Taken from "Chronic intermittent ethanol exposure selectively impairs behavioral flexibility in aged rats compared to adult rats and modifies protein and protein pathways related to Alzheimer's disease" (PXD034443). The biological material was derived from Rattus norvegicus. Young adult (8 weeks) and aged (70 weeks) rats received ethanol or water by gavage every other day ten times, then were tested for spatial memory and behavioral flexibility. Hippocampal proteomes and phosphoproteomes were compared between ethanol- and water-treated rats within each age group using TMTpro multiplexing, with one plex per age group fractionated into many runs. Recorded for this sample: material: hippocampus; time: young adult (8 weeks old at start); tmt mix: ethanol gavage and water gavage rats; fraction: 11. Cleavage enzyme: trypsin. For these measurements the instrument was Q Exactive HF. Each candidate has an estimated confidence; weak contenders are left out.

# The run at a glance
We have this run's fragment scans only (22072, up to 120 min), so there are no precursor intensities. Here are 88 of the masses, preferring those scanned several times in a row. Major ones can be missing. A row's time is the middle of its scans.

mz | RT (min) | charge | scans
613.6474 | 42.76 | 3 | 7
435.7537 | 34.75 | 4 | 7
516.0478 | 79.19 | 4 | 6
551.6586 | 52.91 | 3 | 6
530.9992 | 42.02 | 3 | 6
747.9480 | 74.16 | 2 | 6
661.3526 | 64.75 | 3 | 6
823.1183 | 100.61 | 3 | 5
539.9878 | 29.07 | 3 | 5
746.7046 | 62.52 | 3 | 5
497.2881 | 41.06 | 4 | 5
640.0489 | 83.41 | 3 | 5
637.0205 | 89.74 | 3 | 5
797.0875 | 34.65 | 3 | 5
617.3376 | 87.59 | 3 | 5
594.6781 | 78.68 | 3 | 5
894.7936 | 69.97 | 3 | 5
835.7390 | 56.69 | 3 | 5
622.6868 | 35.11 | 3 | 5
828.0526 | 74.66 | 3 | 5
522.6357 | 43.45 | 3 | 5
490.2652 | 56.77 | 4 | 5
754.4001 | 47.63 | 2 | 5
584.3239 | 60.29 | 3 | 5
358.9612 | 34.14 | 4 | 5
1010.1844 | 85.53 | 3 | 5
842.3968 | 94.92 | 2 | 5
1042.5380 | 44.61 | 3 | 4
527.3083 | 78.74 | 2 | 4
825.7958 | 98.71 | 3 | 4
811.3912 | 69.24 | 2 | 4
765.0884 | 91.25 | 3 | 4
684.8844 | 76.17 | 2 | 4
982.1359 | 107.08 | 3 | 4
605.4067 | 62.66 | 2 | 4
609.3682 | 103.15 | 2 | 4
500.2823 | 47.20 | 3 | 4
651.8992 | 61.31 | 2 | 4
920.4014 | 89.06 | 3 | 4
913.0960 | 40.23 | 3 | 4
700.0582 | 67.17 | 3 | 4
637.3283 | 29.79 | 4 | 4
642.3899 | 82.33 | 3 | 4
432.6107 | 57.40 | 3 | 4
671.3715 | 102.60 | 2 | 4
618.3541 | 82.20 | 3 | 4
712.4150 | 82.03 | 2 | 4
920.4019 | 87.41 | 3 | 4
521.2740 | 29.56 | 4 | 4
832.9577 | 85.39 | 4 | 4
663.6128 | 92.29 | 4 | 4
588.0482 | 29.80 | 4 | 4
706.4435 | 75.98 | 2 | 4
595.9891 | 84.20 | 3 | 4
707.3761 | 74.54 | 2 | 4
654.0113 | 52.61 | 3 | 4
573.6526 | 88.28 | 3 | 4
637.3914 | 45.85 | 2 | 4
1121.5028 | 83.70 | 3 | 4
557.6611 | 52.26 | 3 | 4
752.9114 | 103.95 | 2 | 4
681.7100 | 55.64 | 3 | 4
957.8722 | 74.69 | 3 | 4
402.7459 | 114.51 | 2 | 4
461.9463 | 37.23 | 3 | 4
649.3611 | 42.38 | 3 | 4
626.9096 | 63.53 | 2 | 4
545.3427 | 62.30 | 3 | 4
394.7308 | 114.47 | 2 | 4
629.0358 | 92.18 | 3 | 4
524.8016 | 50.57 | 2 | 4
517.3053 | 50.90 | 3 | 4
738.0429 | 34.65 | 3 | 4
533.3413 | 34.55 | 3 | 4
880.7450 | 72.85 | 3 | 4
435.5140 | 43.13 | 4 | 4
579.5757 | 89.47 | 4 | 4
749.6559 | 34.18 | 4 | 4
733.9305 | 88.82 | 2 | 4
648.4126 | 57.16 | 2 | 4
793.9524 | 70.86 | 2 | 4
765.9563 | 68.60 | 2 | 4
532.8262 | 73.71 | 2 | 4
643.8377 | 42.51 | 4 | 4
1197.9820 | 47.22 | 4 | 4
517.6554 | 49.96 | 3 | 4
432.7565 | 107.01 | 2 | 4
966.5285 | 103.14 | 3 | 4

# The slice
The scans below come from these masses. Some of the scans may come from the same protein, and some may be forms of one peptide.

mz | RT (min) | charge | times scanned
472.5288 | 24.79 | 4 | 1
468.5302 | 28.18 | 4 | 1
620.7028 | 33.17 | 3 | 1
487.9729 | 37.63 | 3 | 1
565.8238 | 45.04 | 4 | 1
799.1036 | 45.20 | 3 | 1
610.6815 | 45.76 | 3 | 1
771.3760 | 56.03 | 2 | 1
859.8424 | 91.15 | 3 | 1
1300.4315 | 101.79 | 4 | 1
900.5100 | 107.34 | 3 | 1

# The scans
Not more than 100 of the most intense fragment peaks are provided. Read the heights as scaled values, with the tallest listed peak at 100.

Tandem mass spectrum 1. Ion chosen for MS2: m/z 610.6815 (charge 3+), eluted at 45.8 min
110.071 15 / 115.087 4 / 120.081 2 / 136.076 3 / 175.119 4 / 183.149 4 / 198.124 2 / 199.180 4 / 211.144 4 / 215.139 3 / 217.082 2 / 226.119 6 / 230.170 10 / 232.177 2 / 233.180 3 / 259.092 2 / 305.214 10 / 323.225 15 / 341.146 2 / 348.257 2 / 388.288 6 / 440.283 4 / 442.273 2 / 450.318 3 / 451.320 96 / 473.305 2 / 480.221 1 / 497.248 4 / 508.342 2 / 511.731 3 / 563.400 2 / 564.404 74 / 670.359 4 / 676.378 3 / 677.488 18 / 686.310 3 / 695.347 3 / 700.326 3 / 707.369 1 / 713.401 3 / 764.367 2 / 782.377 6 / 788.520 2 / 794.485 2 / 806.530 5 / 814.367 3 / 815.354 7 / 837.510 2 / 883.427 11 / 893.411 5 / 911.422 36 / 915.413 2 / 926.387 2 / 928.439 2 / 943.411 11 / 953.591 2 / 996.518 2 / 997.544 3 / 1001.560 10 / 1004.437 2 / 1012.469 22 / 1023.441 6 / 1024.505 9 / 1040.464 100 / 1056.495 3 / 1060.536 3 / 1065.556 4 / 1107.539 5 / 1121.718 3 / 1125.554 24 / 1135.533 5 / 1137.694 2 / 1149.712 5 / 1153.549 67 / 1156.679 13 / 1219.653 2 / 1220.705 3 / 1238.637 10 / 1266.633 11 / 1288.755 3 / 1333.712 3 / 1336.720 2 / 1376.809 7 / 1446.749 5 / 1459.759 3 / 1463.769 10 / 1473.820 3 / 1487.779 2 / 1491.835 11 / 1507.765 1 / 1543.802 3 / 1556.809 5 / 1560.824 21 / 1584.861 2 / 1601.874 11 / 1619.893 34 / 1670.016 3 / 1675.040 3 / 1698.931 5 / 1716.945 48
Top candidate: IPQDRPTSEELLK(+304.21)
Assignment confidence: 99%
Protein: Serine/threonine-protein kinase TAO1 (Taok1, O88664)
Fragment ions: y1 (451.320), y2 (564.404), b10 (1153.549), y12 (1716.945), y11 (1619.893), a10 (1125.554), y3 (677.488), y11-H2O (1601.874), y10 (1491.835), b11 (1266.633), a11 (1238.637), cleaved tag (305.214), b9 (1024.505), y9 (1376.809), int(PQ) (226.119), y4 (806.530), b10-H2O (1135.533), y12-H2O (1698.931), int(PQDR) (497.248), a2 (183.149), b2 (211.144), y8 (1220.705), y10-H2O (1473.820), int(PQDRPT) (695.347), int(PQD) (341.146), a9 (996.518), int(PQ-CO) (198.124), y4-H2O (788.520), int(EE) (259.092), int(SE) (217.082)

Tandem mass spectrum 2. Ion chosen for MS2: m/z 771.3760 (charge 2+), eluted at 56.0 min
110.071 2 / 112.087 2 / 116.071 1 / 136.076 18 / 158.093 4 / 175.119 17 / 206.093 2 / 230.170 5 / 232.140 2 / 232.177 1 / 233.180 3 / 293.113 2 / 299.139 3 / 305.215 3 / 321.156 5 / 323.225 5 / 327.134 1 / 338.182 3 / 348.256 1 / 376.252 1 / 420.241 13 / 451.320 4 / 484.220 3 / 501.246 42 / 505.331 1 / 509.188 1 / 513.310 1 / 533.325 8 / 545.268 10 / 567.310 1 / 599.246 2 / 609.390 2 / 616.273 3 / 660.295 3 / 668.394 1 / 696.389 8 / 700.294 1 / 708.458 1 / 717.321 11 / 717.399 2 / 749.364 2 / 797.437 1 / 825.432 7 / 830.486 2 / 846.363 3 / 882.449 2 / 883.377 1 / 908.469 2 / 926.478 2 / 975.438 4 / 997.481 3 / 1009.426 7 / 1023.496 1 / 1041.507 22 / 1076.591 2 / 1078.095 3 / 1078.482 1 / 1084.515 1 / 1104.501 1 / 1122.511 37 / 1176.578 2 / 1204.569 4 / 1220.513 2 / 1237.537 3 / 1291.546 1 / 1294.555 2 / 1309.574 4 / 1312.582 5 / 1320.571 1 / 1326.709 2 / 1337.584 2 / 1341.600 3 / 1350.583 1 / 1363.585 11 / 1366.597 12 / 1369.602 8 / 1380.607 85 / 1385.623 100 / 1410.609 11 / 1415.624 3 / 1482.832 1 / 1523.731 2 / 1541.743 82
Top candidate: (+304.21)-DIYETDYYR
Assignment confidence: 99%
Protein: Insulin receptor (Insr, P15127) (or a close relative)
Fragment ions: p (1541.743), y3 (501.246), y8 (1122.511), b6 (1041.507), immonium Y (136.076), y1 (175.119), b1 (420.241), y5 (717.321), b2 (533.325), b3 (696.389), b4 (825.432), y7 (1009.426), y2-NH3 (321.156), b7 (1204.569), y1-NH3 (158.093), cleaved tag (305.215), y4 (616.273), y2 (338.182), y6 (846.363), y3-NH3 (484.220), b5 (926.478), immonium R-NH3 (112.087), y4-NH3 (599.246), a7 (1176.578), b5-H2O (908.469), a2 (505.331), b6-H2O (1023.496), int(YETD) (509.188), a4 (797.437), y5-NH3 (700.294), y8-H2O (1104.501), a3 (668.394)

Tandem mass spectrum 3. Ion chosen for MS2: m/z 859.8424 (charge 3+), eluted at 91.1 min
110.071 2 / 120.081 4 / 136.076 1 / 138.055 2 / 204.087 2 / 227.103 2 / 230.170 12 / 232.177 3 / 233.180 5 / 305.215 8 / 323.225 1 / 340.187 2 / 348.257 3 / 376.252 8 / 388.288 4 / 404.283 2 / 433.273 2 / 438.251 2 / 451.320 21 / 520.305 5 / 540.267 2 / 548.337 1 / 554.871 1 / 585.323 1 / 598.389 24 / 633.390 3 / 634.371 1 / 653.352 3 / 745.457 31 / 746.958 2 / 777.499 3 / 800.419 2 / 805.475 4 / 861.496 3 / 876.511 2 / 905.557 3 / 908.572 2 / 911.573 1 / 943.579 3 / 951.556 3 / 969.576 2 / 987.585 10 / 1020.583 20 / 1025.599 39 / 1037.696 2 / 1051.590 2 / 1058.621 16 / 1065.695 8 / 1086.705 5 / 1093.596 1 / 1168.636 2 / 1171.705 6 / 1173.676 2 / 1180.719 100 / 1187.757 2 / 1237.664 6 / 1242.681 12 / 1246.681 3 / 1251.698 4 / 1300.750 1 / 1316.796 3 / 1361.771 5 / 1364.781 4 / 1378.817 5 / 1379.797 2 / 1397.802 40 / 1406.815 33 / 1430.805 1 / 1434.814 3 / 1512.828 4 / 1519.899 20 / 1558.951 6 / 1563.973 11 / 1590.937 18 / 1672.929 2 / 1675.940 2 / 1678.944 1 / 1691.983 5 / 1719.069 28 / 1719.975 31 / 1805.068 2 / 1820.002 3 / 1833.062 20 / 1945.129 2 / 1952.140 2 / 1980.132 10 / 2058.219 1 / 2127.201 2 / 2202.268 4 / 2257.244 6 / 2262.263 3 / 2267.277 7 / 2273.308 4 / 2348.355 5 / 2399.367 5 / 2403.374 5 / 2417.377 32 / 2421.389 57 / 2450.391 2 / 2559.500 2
Top candidate: (+304.21)-AGSLK(+304.21)DPEIAELFFK(+304.21)
Assignment confidence: 99%
Protein: Serine/threonine-protein kinase TAO1 (Taok1, O88664)
Fragment ions: b6 (1180.719), y9 (1397.802), b8 (1406.815), y3 (745.457), b11 (1719.975), y2 (598.389), y1 (451.320), b12 (1833.062), b9 (1519.899), b10 (1590.937), y6 (1058.621), b13 (1980.132), y5 (987.585), b1 (376.252), b5 (1065.695), cleaved tag (305.215), y7 (1171.705), a11 (1691.983), a8 (1378.817), b3 (520.305), y14 (2202.268), y10 (1512.828), immonium F (120.081), b4 (633.390), a1 (348.257), int(PEIAEL) (653.352), int(PEIAE) (540.267), a12 (1805.068), int(PE) (227.103), a5 (1037.696), b14 (2127.201), b2 (433.273), int(PEI) (340.187), a13 (1952.140), y11 (1945.129), y9-H2O (1379.797), y5-H2O (969.576), int(K(+304.21)D) (548.337), y12 (2058.219), y8 (1300.750)

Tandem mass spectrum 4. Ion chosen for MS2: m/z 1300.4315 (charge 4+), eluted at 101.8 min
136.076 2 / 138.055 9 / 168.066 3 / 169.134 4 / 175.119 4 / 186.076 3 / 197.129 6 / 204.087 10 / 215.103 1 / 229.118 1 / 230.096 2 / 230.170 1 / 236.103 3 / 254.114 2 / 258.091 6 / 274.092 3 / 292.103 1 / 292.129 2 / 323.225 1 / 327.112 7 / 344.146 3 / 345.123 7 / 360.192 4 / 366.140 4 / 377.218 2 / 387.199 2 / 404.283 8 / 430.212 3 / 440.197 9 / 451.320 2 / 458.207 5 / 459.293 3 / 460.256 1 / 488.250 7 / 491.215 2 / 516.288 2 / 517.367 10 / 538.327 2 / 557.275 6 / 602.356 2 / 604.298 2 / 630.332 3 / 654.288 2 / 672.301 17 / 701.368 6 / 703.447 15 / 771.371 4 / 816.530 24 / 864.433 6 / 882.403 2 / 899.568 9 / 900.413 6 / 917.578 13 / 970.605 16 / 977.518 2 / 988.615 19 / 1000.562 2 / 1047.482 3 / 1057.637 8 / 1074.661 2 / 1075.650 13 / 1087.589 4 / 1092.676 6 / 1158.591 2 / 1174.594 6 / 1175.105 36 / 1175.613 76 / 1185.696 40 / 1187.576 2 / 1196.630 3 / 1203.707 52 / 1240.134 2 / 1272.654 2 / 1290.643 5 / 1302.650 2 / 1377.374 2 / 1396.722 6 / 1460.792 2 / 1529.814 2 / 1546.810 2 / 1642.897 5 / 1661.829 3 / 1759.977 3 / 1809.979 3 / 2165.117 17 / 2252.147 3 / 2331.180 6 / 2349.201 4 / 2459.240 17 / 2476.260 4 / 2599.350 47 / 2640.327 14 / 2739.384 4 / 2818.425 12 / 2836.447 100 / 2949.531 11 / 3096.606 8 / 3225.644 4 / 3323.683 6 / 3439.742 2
Top candidate: (+304.21)-VLWLTASQPC(+57.02)SIVDVEFLPVYQPSPEESK(+304.21)DPTLYANNVQR
Assignment confidence: 99%
Protein: 1-acylglycerol-3-phosphate O-acyltransferase 7 (Lysophosphatidic acid acyltransferase, eta) (Predicted) (Lpcat4, A6HP43)
Fragment ions: y22 (2836.447), y10 (1175.613), b8 (1203.707), b8-H2O (1185.696), y18++ (1175.105), b4 (816.530), b6 (988.615), y16 (2165.117), y19-H2O (2459.240), int(PC(+57.02)SIVD) (672.301), b6-H2O (970.605), b3 (703.447), y20 (2640.327), b5 (917.578), b7 (1075.650), y22-H2O (2818.425), y23 (2949.531), b2 (517.367), b5-H2O (899.568), b1 (404.283), b7-H2O (1057.637), y24 (3096.606), int(PVYQ) (488.250), int(PC(+57.02)S-H2O) (327.112), int(PC(+57.02)S) (345.123), y7 (864.433), int(PC(+57.02)SIV) (557.275), y18-H2O (2331.180), int(PC(+57.02)) (258.091), y6 (701.368), int(PV) (197.129), b12-H2O (1642.897), int(PC(+57.02)SI) (458.207), y11 (1290.643), int(PV-CO) (169.134), y25 (3225.644), y1 (175.119), int(PVY) (360.192), y18 (2349.201), y21 (2739.384), b13 (1759.977), y17 (2252.147), int(DVE) (344.146), y13 (1809.979), y5 (630.332), b10 (1460.792), int(YQ) (292.129), y8 (977.518), y27 (3439.742), int(DVEF) (491.215), int(PC(+57.02)-CO) (230.096), y10-NH3 (1158.591), y4 (516.288), b11-H2O (1529.814), immonium Y (136.076), int(VE) (229.118), int(VD) (215.103)

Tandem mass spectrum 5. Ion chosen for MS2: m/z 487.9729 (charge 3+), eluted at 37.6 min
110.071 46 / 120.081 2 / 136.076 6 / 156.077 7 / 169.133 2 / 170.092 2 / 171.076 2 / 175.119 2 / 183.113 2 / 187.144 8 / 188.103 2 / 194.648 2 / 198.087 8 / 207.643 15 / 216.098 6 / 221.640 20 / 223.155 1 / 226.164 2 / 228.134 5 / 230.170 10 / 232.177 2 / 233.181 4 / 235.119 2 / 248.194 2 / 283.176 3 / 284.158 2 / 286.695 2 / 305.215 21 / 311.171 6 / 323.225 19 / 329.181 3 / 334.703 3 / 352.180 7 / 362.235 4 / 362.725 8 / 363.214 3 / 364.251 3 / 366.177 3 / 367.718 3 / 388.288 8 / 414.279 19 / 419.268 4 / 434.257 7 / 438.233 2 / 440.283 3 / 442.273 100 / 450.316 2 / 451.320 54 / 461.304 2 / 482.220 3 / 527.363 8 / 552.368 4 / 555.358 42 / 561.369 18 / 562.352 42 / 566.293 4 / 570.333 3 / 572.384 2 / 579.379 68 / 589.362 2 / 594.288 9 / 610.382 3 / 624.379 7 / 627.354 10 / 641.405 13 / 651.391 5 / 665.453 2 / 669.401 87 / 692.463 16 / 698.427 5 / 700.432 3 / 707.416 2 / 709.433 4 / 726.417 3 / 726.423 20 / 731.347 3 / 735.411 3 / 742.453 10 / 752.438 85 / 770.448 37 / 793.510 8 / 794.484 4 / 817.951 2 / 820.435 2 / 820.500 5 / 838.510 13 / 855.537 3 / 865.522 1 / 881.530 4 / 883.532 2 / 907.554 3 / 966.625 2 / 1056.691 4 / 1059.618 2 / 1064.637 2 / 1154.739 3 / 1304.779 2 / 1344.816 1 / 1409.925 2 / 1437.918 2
Top candidate: (+304.21)-HLNTIQK(+304.21)
Assignment confidence: 99%
Protein: Serine/threonine-protein kinase TAO1 (Taok1, O88664)
Fragment ions: b1 (442.273), b3 (669.401), b4-H2O (752.438), y2 (579.379), y1 (451.320), immonium H (110.071), b2 (555.358), y2-NH3 (562.352), b4 (770.448), cleaved tag (305.215), b1++ (221.640), a1 (414.279), y2-H2O (561.369), y3 (692.463), a3 (641.405), a4 (742.453), a2 (527.363), int(NT-H2O) (198.087), y4 (793.510), int(NT) (216.098), int(LNT-H2O) (311.171), b3-H2O (651.391), int(LN) (228.134), a5 (855.537), int(LNT) (329.181), y5 (907.554), b5 (883.532), int(NT-CO) (188.103), y1++ (226.164), b5-H2O (865.522)

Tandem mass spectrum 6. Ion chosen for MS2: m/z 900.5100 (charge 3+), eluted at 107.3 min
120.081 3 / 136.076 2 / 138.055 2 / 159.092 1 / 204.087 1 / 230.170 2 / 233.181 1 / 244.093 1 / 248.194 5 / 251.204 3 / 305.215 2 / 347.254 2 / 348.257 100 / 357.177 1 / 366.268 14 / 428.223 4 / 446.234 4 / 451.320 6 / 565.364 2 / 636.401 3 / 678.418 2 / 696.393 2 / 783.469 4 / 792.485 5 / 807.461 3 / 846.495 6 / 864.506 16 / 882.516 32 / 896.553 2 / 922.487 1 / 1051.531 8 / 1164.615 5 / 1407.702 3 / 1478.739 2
Top candidate: (+304.21)-M(+15.99)LLEDELQDAVLLLFANK(+304.21)
Assignment confidence: 99%
Protein: ADP-ribosylation factor 4 (Arf4, P61751)
Fragment ions: b6 (1051.531), y1 (451.320), b7 (1164.615), y4 (783.469), b9 (1407.702), b4 (807.461), immonium F (120.081), y3 (636.401), y2 (565.364), cleaved tag (305.215), b3 (678.418), b10 (1478.739), y5 (896.553), b5 (922.487)

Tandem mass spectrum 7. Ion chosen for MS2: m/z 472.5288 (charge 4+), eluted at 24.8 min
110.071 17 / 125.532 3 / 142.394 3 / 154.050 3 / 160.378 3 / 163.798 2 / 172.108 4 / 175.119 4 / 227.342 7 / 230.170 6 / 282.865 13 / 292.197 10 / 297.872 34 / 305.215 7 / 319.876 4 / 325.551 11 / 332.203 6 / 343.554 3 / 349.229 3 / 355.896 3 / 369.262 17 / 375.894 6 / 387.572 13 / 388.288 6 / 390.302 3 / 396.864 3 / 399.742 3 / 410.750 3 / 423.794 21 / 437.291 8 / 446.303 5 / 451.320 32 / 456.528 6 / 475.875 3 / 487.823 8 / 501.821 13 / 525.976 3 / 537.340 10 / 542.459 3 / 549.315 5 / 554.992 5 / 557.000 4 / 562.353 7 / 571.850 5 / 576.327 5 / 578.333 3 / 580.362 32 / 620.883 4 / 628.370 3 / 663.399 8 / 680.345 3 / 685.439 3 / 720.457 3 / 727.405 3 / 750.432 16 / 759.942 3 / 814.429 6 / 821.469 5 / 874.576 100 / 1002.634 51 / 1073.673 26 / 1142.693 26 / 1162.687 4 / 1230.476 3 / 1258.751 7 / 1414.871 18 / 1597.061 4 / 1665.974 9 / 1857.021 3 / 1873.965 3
Top candidate: (+304.21)-K(+304.21)HQASM(+15.99)EK(+304.21)
Assignment confidence: 99%
Protein: Serine/threonine-protein kinase TAO1 (Taok1, O88664)
Fragment ions: b2 (874.576), b3 (1002.634), y1 (451.320), y2 (580.362), b5-H2O (1142.693), b4 (1073.673), immonium H (110.071), b1++ (369.262), y4-CH4SO (750.432), b5+++ (387.572), b3++ (501.821), b2+++ (292.197), b4++ (537.340), y3-CH4SO (663.399), y2-H2O (562.353), cleaved tag (305.215), y4 (814.429), p-CH4SO++++ (456.528), y5-CH4SO (821.469), b5-H2O++ (571.850), y3 (727.405)

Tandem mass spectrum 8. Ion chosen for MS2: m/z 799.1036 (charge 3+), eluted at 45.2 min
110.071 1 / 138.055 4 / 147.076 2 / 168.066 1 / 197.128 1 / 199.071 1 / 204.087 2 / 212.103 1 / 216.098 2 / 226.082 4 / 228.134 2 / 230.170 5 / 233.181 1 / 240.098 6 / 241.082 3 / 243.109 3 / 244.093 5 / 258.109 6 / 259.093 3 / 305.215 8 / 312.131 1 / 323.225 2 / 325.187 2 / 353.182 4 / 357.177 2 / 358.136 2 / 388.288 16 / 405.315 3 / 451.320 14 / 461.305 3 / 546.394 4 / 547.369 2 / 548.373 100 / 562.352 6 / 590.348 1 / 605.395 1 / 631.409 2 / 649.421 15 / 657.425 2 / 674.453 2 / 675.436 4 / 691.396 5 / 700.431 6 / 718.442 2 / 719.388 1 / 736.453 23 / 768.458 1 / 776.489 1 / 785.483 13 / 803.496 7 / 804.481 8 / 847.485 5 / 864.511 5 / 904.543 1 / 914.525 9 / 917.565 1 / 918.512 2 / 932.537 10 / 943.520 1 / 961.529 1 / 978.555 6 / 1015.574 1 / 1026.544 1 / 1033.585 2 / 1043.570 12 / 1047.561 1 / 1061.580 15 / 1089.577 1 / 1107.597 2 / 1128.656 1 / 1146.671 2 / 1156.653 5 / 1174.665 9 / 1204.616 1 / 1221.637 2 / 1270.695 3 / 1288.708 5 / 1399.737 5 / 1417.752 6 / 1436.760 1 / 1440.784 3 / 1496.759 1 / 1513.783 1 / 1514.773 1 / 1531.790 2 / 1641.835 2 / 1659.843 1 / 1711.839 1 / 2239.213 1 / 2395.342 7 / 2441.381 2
Top candidate: EQLK(+304.21)EELNENQSTPK(+304.21)
Assignment confidence: 99%
Protein: Serine/threonine-protein kinase TAO1 (Taok1, O88664)
Fragment ions: y2 (548.373), y4 (736.453), b6 (1061.580), y3 (649.421), y1 (451.320), b4-H2O (785.483), b6-H2O (1043.570), b5 (932.537), b5-H2O (914.525), b7 (1174.665), int(LK(+304.21)EE) (804.481), cleaved tag (305.215), b4 (803.496), b2 (258.109), b2-H2O (240.098), b9 (1417.752), int(K(+304.21)E) (562.352), y6 (978.555), b7-H2O (1156.653), int(K(+304.21)EE) (691.396), b8 (1288.708), b9-H2O (1399.737), y5 (864.511), y5-NH3 (847.485), int(NE) (244.093), int(NE-H2O) (226.082), int(LK(+304.21)E) (675.436), b3-H2O (353.182), int(LK(+304.21)) (546.394), int(EE) (259.093), int(NQ) (243.109), b2-NH3 (241.082), b8-H2O (1270.695), a6 (1033.585), b10 (1531.790), y7 (1107.597), a7 (1146.671), y4-H2O (718.442), y3-H2O (631.409), int(NEN) (358.136), int(LN) (228.134), int(QS) (216.098), int(LK(+304.21)E-H2O) (657.425), y8 (1221.637), b11-H2O (1641.835), int(QLK(+304.21)) (674.453), int(ELN) (357.177), y6-NH3 (961.529), y8-NH3 (1204.616), y7-H2O (1089.577), a5 (904.543), b10-NH3 (1514.773), b10-H2O (1513.783), b11 (1659.843)

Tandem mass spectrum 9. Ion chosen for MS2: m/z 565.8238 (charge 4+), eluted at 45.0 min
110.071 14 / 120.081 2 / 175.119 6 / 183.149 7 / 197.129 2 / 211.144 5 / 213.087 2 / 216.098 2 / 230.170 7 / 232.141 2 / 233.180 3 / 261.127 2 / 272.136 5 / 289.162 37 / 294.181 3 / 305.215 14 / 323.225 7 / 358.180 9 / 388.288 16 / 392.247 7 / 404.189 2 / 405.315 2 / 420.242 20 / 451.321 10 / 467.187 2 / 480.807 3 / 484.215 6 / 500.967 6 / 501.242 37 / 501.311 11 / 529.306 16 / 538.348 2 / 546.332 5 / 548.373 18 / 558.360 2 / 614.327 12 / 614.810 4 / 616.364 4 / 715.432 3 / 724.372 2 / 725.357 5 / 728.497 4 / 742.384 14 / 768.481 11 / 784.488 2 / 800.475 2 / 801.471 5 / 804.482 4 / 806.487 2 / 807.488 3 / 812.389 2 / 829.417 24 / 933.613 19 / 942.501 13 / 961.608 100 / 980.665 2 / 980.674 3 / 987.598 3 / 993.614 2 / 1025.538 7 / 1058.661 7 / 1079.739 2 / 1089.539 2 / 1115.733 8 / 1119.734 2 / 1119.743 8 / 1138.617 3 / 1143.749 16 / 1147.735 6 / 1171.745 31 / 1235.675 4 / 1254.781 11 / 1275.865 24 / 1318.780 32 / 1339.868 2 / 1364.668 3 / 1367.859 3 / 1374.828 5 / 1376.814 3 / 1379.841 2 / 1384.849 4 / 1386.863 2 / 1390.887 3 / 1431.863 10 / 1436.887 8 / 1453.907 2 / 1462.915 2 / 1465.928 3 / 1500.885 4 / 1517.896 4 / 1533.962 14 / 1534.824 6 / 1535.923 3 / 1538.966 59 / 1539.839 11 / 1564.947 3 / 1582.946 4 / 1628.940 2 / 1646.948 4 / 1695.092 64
Top candidate: (+304.21)-SHK(+304.21)PLM(+15.99)LSQLPDNR
Assignment confidence: 99%
Protein: small monomeric GTPase (Rab33b, A6JV69)
Fragment ions: b3 (961.608), y2 (289.162), y4 (501.242), b6 (1318.780), b5 (1171.745), y7 (829.417), a3 (933.613), b2 (529.306), a5 (1143.749), y6 (742.384), cleaved tag (305.215), immonium H (110.071), y8 (942.501), y5 (614.327), b6-CH4SO (1254.781), a2 (501.311), b7 (1431.863), int(PLM(+15.99)) (358.180), y9-CH4SO (1025.538), b1 (392.247), b4 (1058.661), int(PL-CO) (183.149), y1 (175.119), y4-NH3 (484.215), y2-NH3 (272.136), int(PL) (211.144), y6-NH3 (725.357), b8-H2O (1500.885), y11-CH4SO (1235.675), b9 (1646.948), b7-CH4SO (1367.859), y10-CH4SO (1138.617), int(SQ) (216.098), y7-NH3 (812.389), y3 (404.189), int(LM(+15.99)) (261.127), y6-H2O (724.372), y9 (1089.539), int(PD) (213.087), b9-H2O (1628.940)

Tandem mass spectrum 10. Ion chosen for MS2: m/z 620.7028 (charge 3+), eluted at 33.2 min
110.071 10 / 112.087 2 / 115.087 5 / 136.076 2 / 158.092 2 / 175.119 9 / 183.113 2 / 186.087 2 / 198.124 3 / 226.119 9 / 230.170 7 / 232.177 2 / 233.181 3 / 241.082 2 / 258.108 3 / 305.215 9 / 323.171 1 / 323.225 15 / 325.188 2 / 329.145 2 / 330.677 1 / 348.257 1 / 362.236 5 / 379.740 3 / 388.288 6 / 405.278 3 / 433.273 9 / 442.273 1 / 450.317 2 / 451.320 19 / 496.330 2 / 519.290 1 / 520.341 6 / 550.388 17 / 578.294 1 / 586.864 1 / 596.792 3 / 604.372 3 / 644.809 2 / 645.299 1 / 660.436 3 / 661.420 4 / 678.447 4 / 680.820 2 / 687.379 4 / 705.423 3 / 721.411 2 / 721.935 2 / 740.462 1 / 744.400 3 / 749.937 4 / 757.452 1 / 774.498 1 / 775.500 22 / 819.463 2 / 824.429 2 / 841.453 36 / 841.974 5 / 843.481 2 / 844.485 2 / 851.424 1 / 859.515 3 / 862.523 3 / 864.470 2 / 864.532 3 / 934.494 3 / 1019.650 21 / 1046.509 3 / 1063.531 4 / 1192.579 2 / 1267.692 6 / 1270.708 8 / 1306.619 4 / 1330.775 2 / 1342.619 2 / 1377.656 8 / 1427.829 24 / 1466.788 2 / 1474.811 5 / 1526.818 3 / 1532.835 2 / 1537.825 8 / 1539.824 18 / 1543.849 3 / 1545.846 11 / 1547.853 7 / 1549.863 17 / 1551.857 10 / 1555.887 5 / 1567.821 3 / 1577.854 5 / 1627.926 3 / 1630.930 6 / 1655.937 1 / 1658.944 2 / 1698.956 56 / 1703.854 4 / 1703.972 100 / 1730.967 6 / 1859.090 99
Top candidate: (+304.21)-GAPGK(+304.21)PGPATATAR
Assignment confidence: 99%
Protein: Nucleolar MIF4G domain-containing protein 1 (Nom1, A0A8I6AUC8)
Fragment ions: y9 (841.453), y12 (1427.829), b5 (1019.650), y1 (175.119), b2 (433.273), cleaved tag (305.215), b1 (362.236), y13++ (749.937), y7 (687.379), a2 (405.278), y8 (744.400), immonium R-NH3 (112.087), y1-NH3 (158.092), b10++ (721.935), y9-NH3 (824.429), y11 (1330.775), b11++ (757.452), y5 (519.290)

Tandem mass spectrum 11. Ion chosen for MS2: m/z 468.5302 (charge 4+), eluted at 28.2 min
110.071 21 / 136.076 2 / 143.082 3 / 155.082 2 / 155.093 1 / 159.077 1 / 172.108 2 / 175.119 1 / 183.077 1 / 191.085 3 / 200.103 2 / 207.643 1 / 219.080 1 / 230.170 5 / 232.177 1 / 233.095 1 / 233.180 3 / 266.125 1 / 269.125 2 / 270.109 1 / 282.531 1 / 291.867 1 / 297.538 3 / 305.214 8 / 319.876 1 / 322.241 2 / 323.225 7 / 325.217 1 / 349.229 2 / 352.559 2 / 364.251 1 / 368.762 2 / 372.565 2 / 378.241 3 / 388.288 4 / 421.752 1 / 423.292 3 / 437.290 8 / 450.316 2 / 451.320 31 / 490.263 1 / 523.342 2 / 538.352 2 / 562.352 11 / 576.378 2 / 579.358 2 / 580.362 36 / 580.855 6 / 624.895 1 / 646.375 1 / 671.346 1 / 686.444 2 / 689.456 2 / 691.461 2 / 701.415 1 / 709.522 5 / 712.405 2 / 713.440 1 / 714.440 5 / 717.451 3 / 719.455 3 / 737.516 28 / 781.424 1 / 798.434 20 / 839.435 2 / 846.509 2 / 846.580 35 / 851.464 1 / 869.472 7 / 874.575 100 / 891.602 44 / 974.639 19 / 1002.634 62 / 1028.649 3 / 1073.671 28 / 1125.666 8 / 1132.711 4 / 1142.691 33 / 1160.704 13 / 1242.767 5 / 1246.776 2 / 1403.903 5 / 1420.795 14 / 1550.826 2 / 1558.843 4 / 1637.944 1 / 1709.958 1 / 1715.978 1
Against scan 7, this peptide measures about 15.99 Da lighter. Recurring here: that scan's b2, b3, b4, y1 and y2. Shifted by that mass: that scan's y4 to 798.434.
Top candidate: (+304.21)-K(+304.21)HQASMEK(+304.21)
Assignment confidence: 99%
Protein: Serine/threonine-protein kinase TAO1 (Taok1, O88664)
Fragment ions: b2 (874.575), b3 (1002.634), y2 (580.362), a2 (846.580), b5-H2O (1142.691), y1 (451.320), b1 (737.516), b4 (1073.671), immonium H (110.071), y4 (798.434), a3 (974.639), b7 (1420.795), b5 (1160.704), y2-H2O (562.352), cleaved tag (305.214), y5 (869.472), b5++ (580.855), a1 (709.522), a5 (1132.711), int(SM-CO) (191.085), int(QA-CO) (172.108), int(QA) (200.103), b6++ (646.375), y5-H2O (851.464), y6-H2O++ (490.263), int(SM) (219.080), int(HQ) (266.125), int(AS) (159.077)

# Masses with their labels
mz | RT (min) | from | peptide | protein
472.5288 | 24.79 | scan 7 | (+304.21)-K(+304.21)HQASM(+15.99)EK(+304.21) | Taok1
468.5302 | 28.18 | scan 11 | (+304.21)-K(+304.21)HQASMEK(+304.21) | Taok1
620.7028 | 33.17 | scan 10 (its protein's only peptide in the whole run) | (+304.21)-GAPGK(+304.21)PGPATATAR | Nom1 (rests on one peptide)
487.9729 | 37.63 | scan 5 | (+304.21)-HLNTIQK(+304.21) | Taok1
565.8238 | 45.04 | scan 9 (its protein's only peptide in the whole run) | (+304.21)-SHK(+304.21)PLM(+15.99)LSQLPDNR | Rab33b (rests on one peptide)
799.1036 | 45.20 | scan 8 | EQLK(+304.21)EELNENQSTPK(+304.21) | Taok1
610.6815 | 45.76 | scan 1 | IPQDRPTSEELLK(+304.21) | Taok1
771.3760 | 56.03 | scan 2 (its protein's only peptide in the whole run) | (+304.21)-DIYETDYYR | Insr (or a close relative) (rests on one peptide)
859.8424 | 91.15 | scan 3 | (+304.21)-AGSLK(+304.21)DPEIAELFFK(+304.21) | Taok1
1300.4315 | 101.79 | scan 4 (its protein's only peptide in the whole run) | (+304.21)-VLWLTASQPC(+57.02)SIVDVEFLPVYQPSPEESK(+304.21)DPTLYANNVQR | Lpcat4 (rests on one peptide)
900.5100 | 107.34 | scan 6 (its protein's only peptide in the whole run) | (+304.21)-M(+15.99)LLEDELQDAVLLLFANK(+304.21) | Arf4 (rests on one peptide)

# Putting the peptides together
- Scans 1, 3, 5, 7, 8 and 11: 5 peptides of Serine/threonine-protein kinase TAO1 (Taok1, O88664). These scans cover residues 7-21, 265-277, 517-524, 564-578 and 666-672 of its 1001 residues.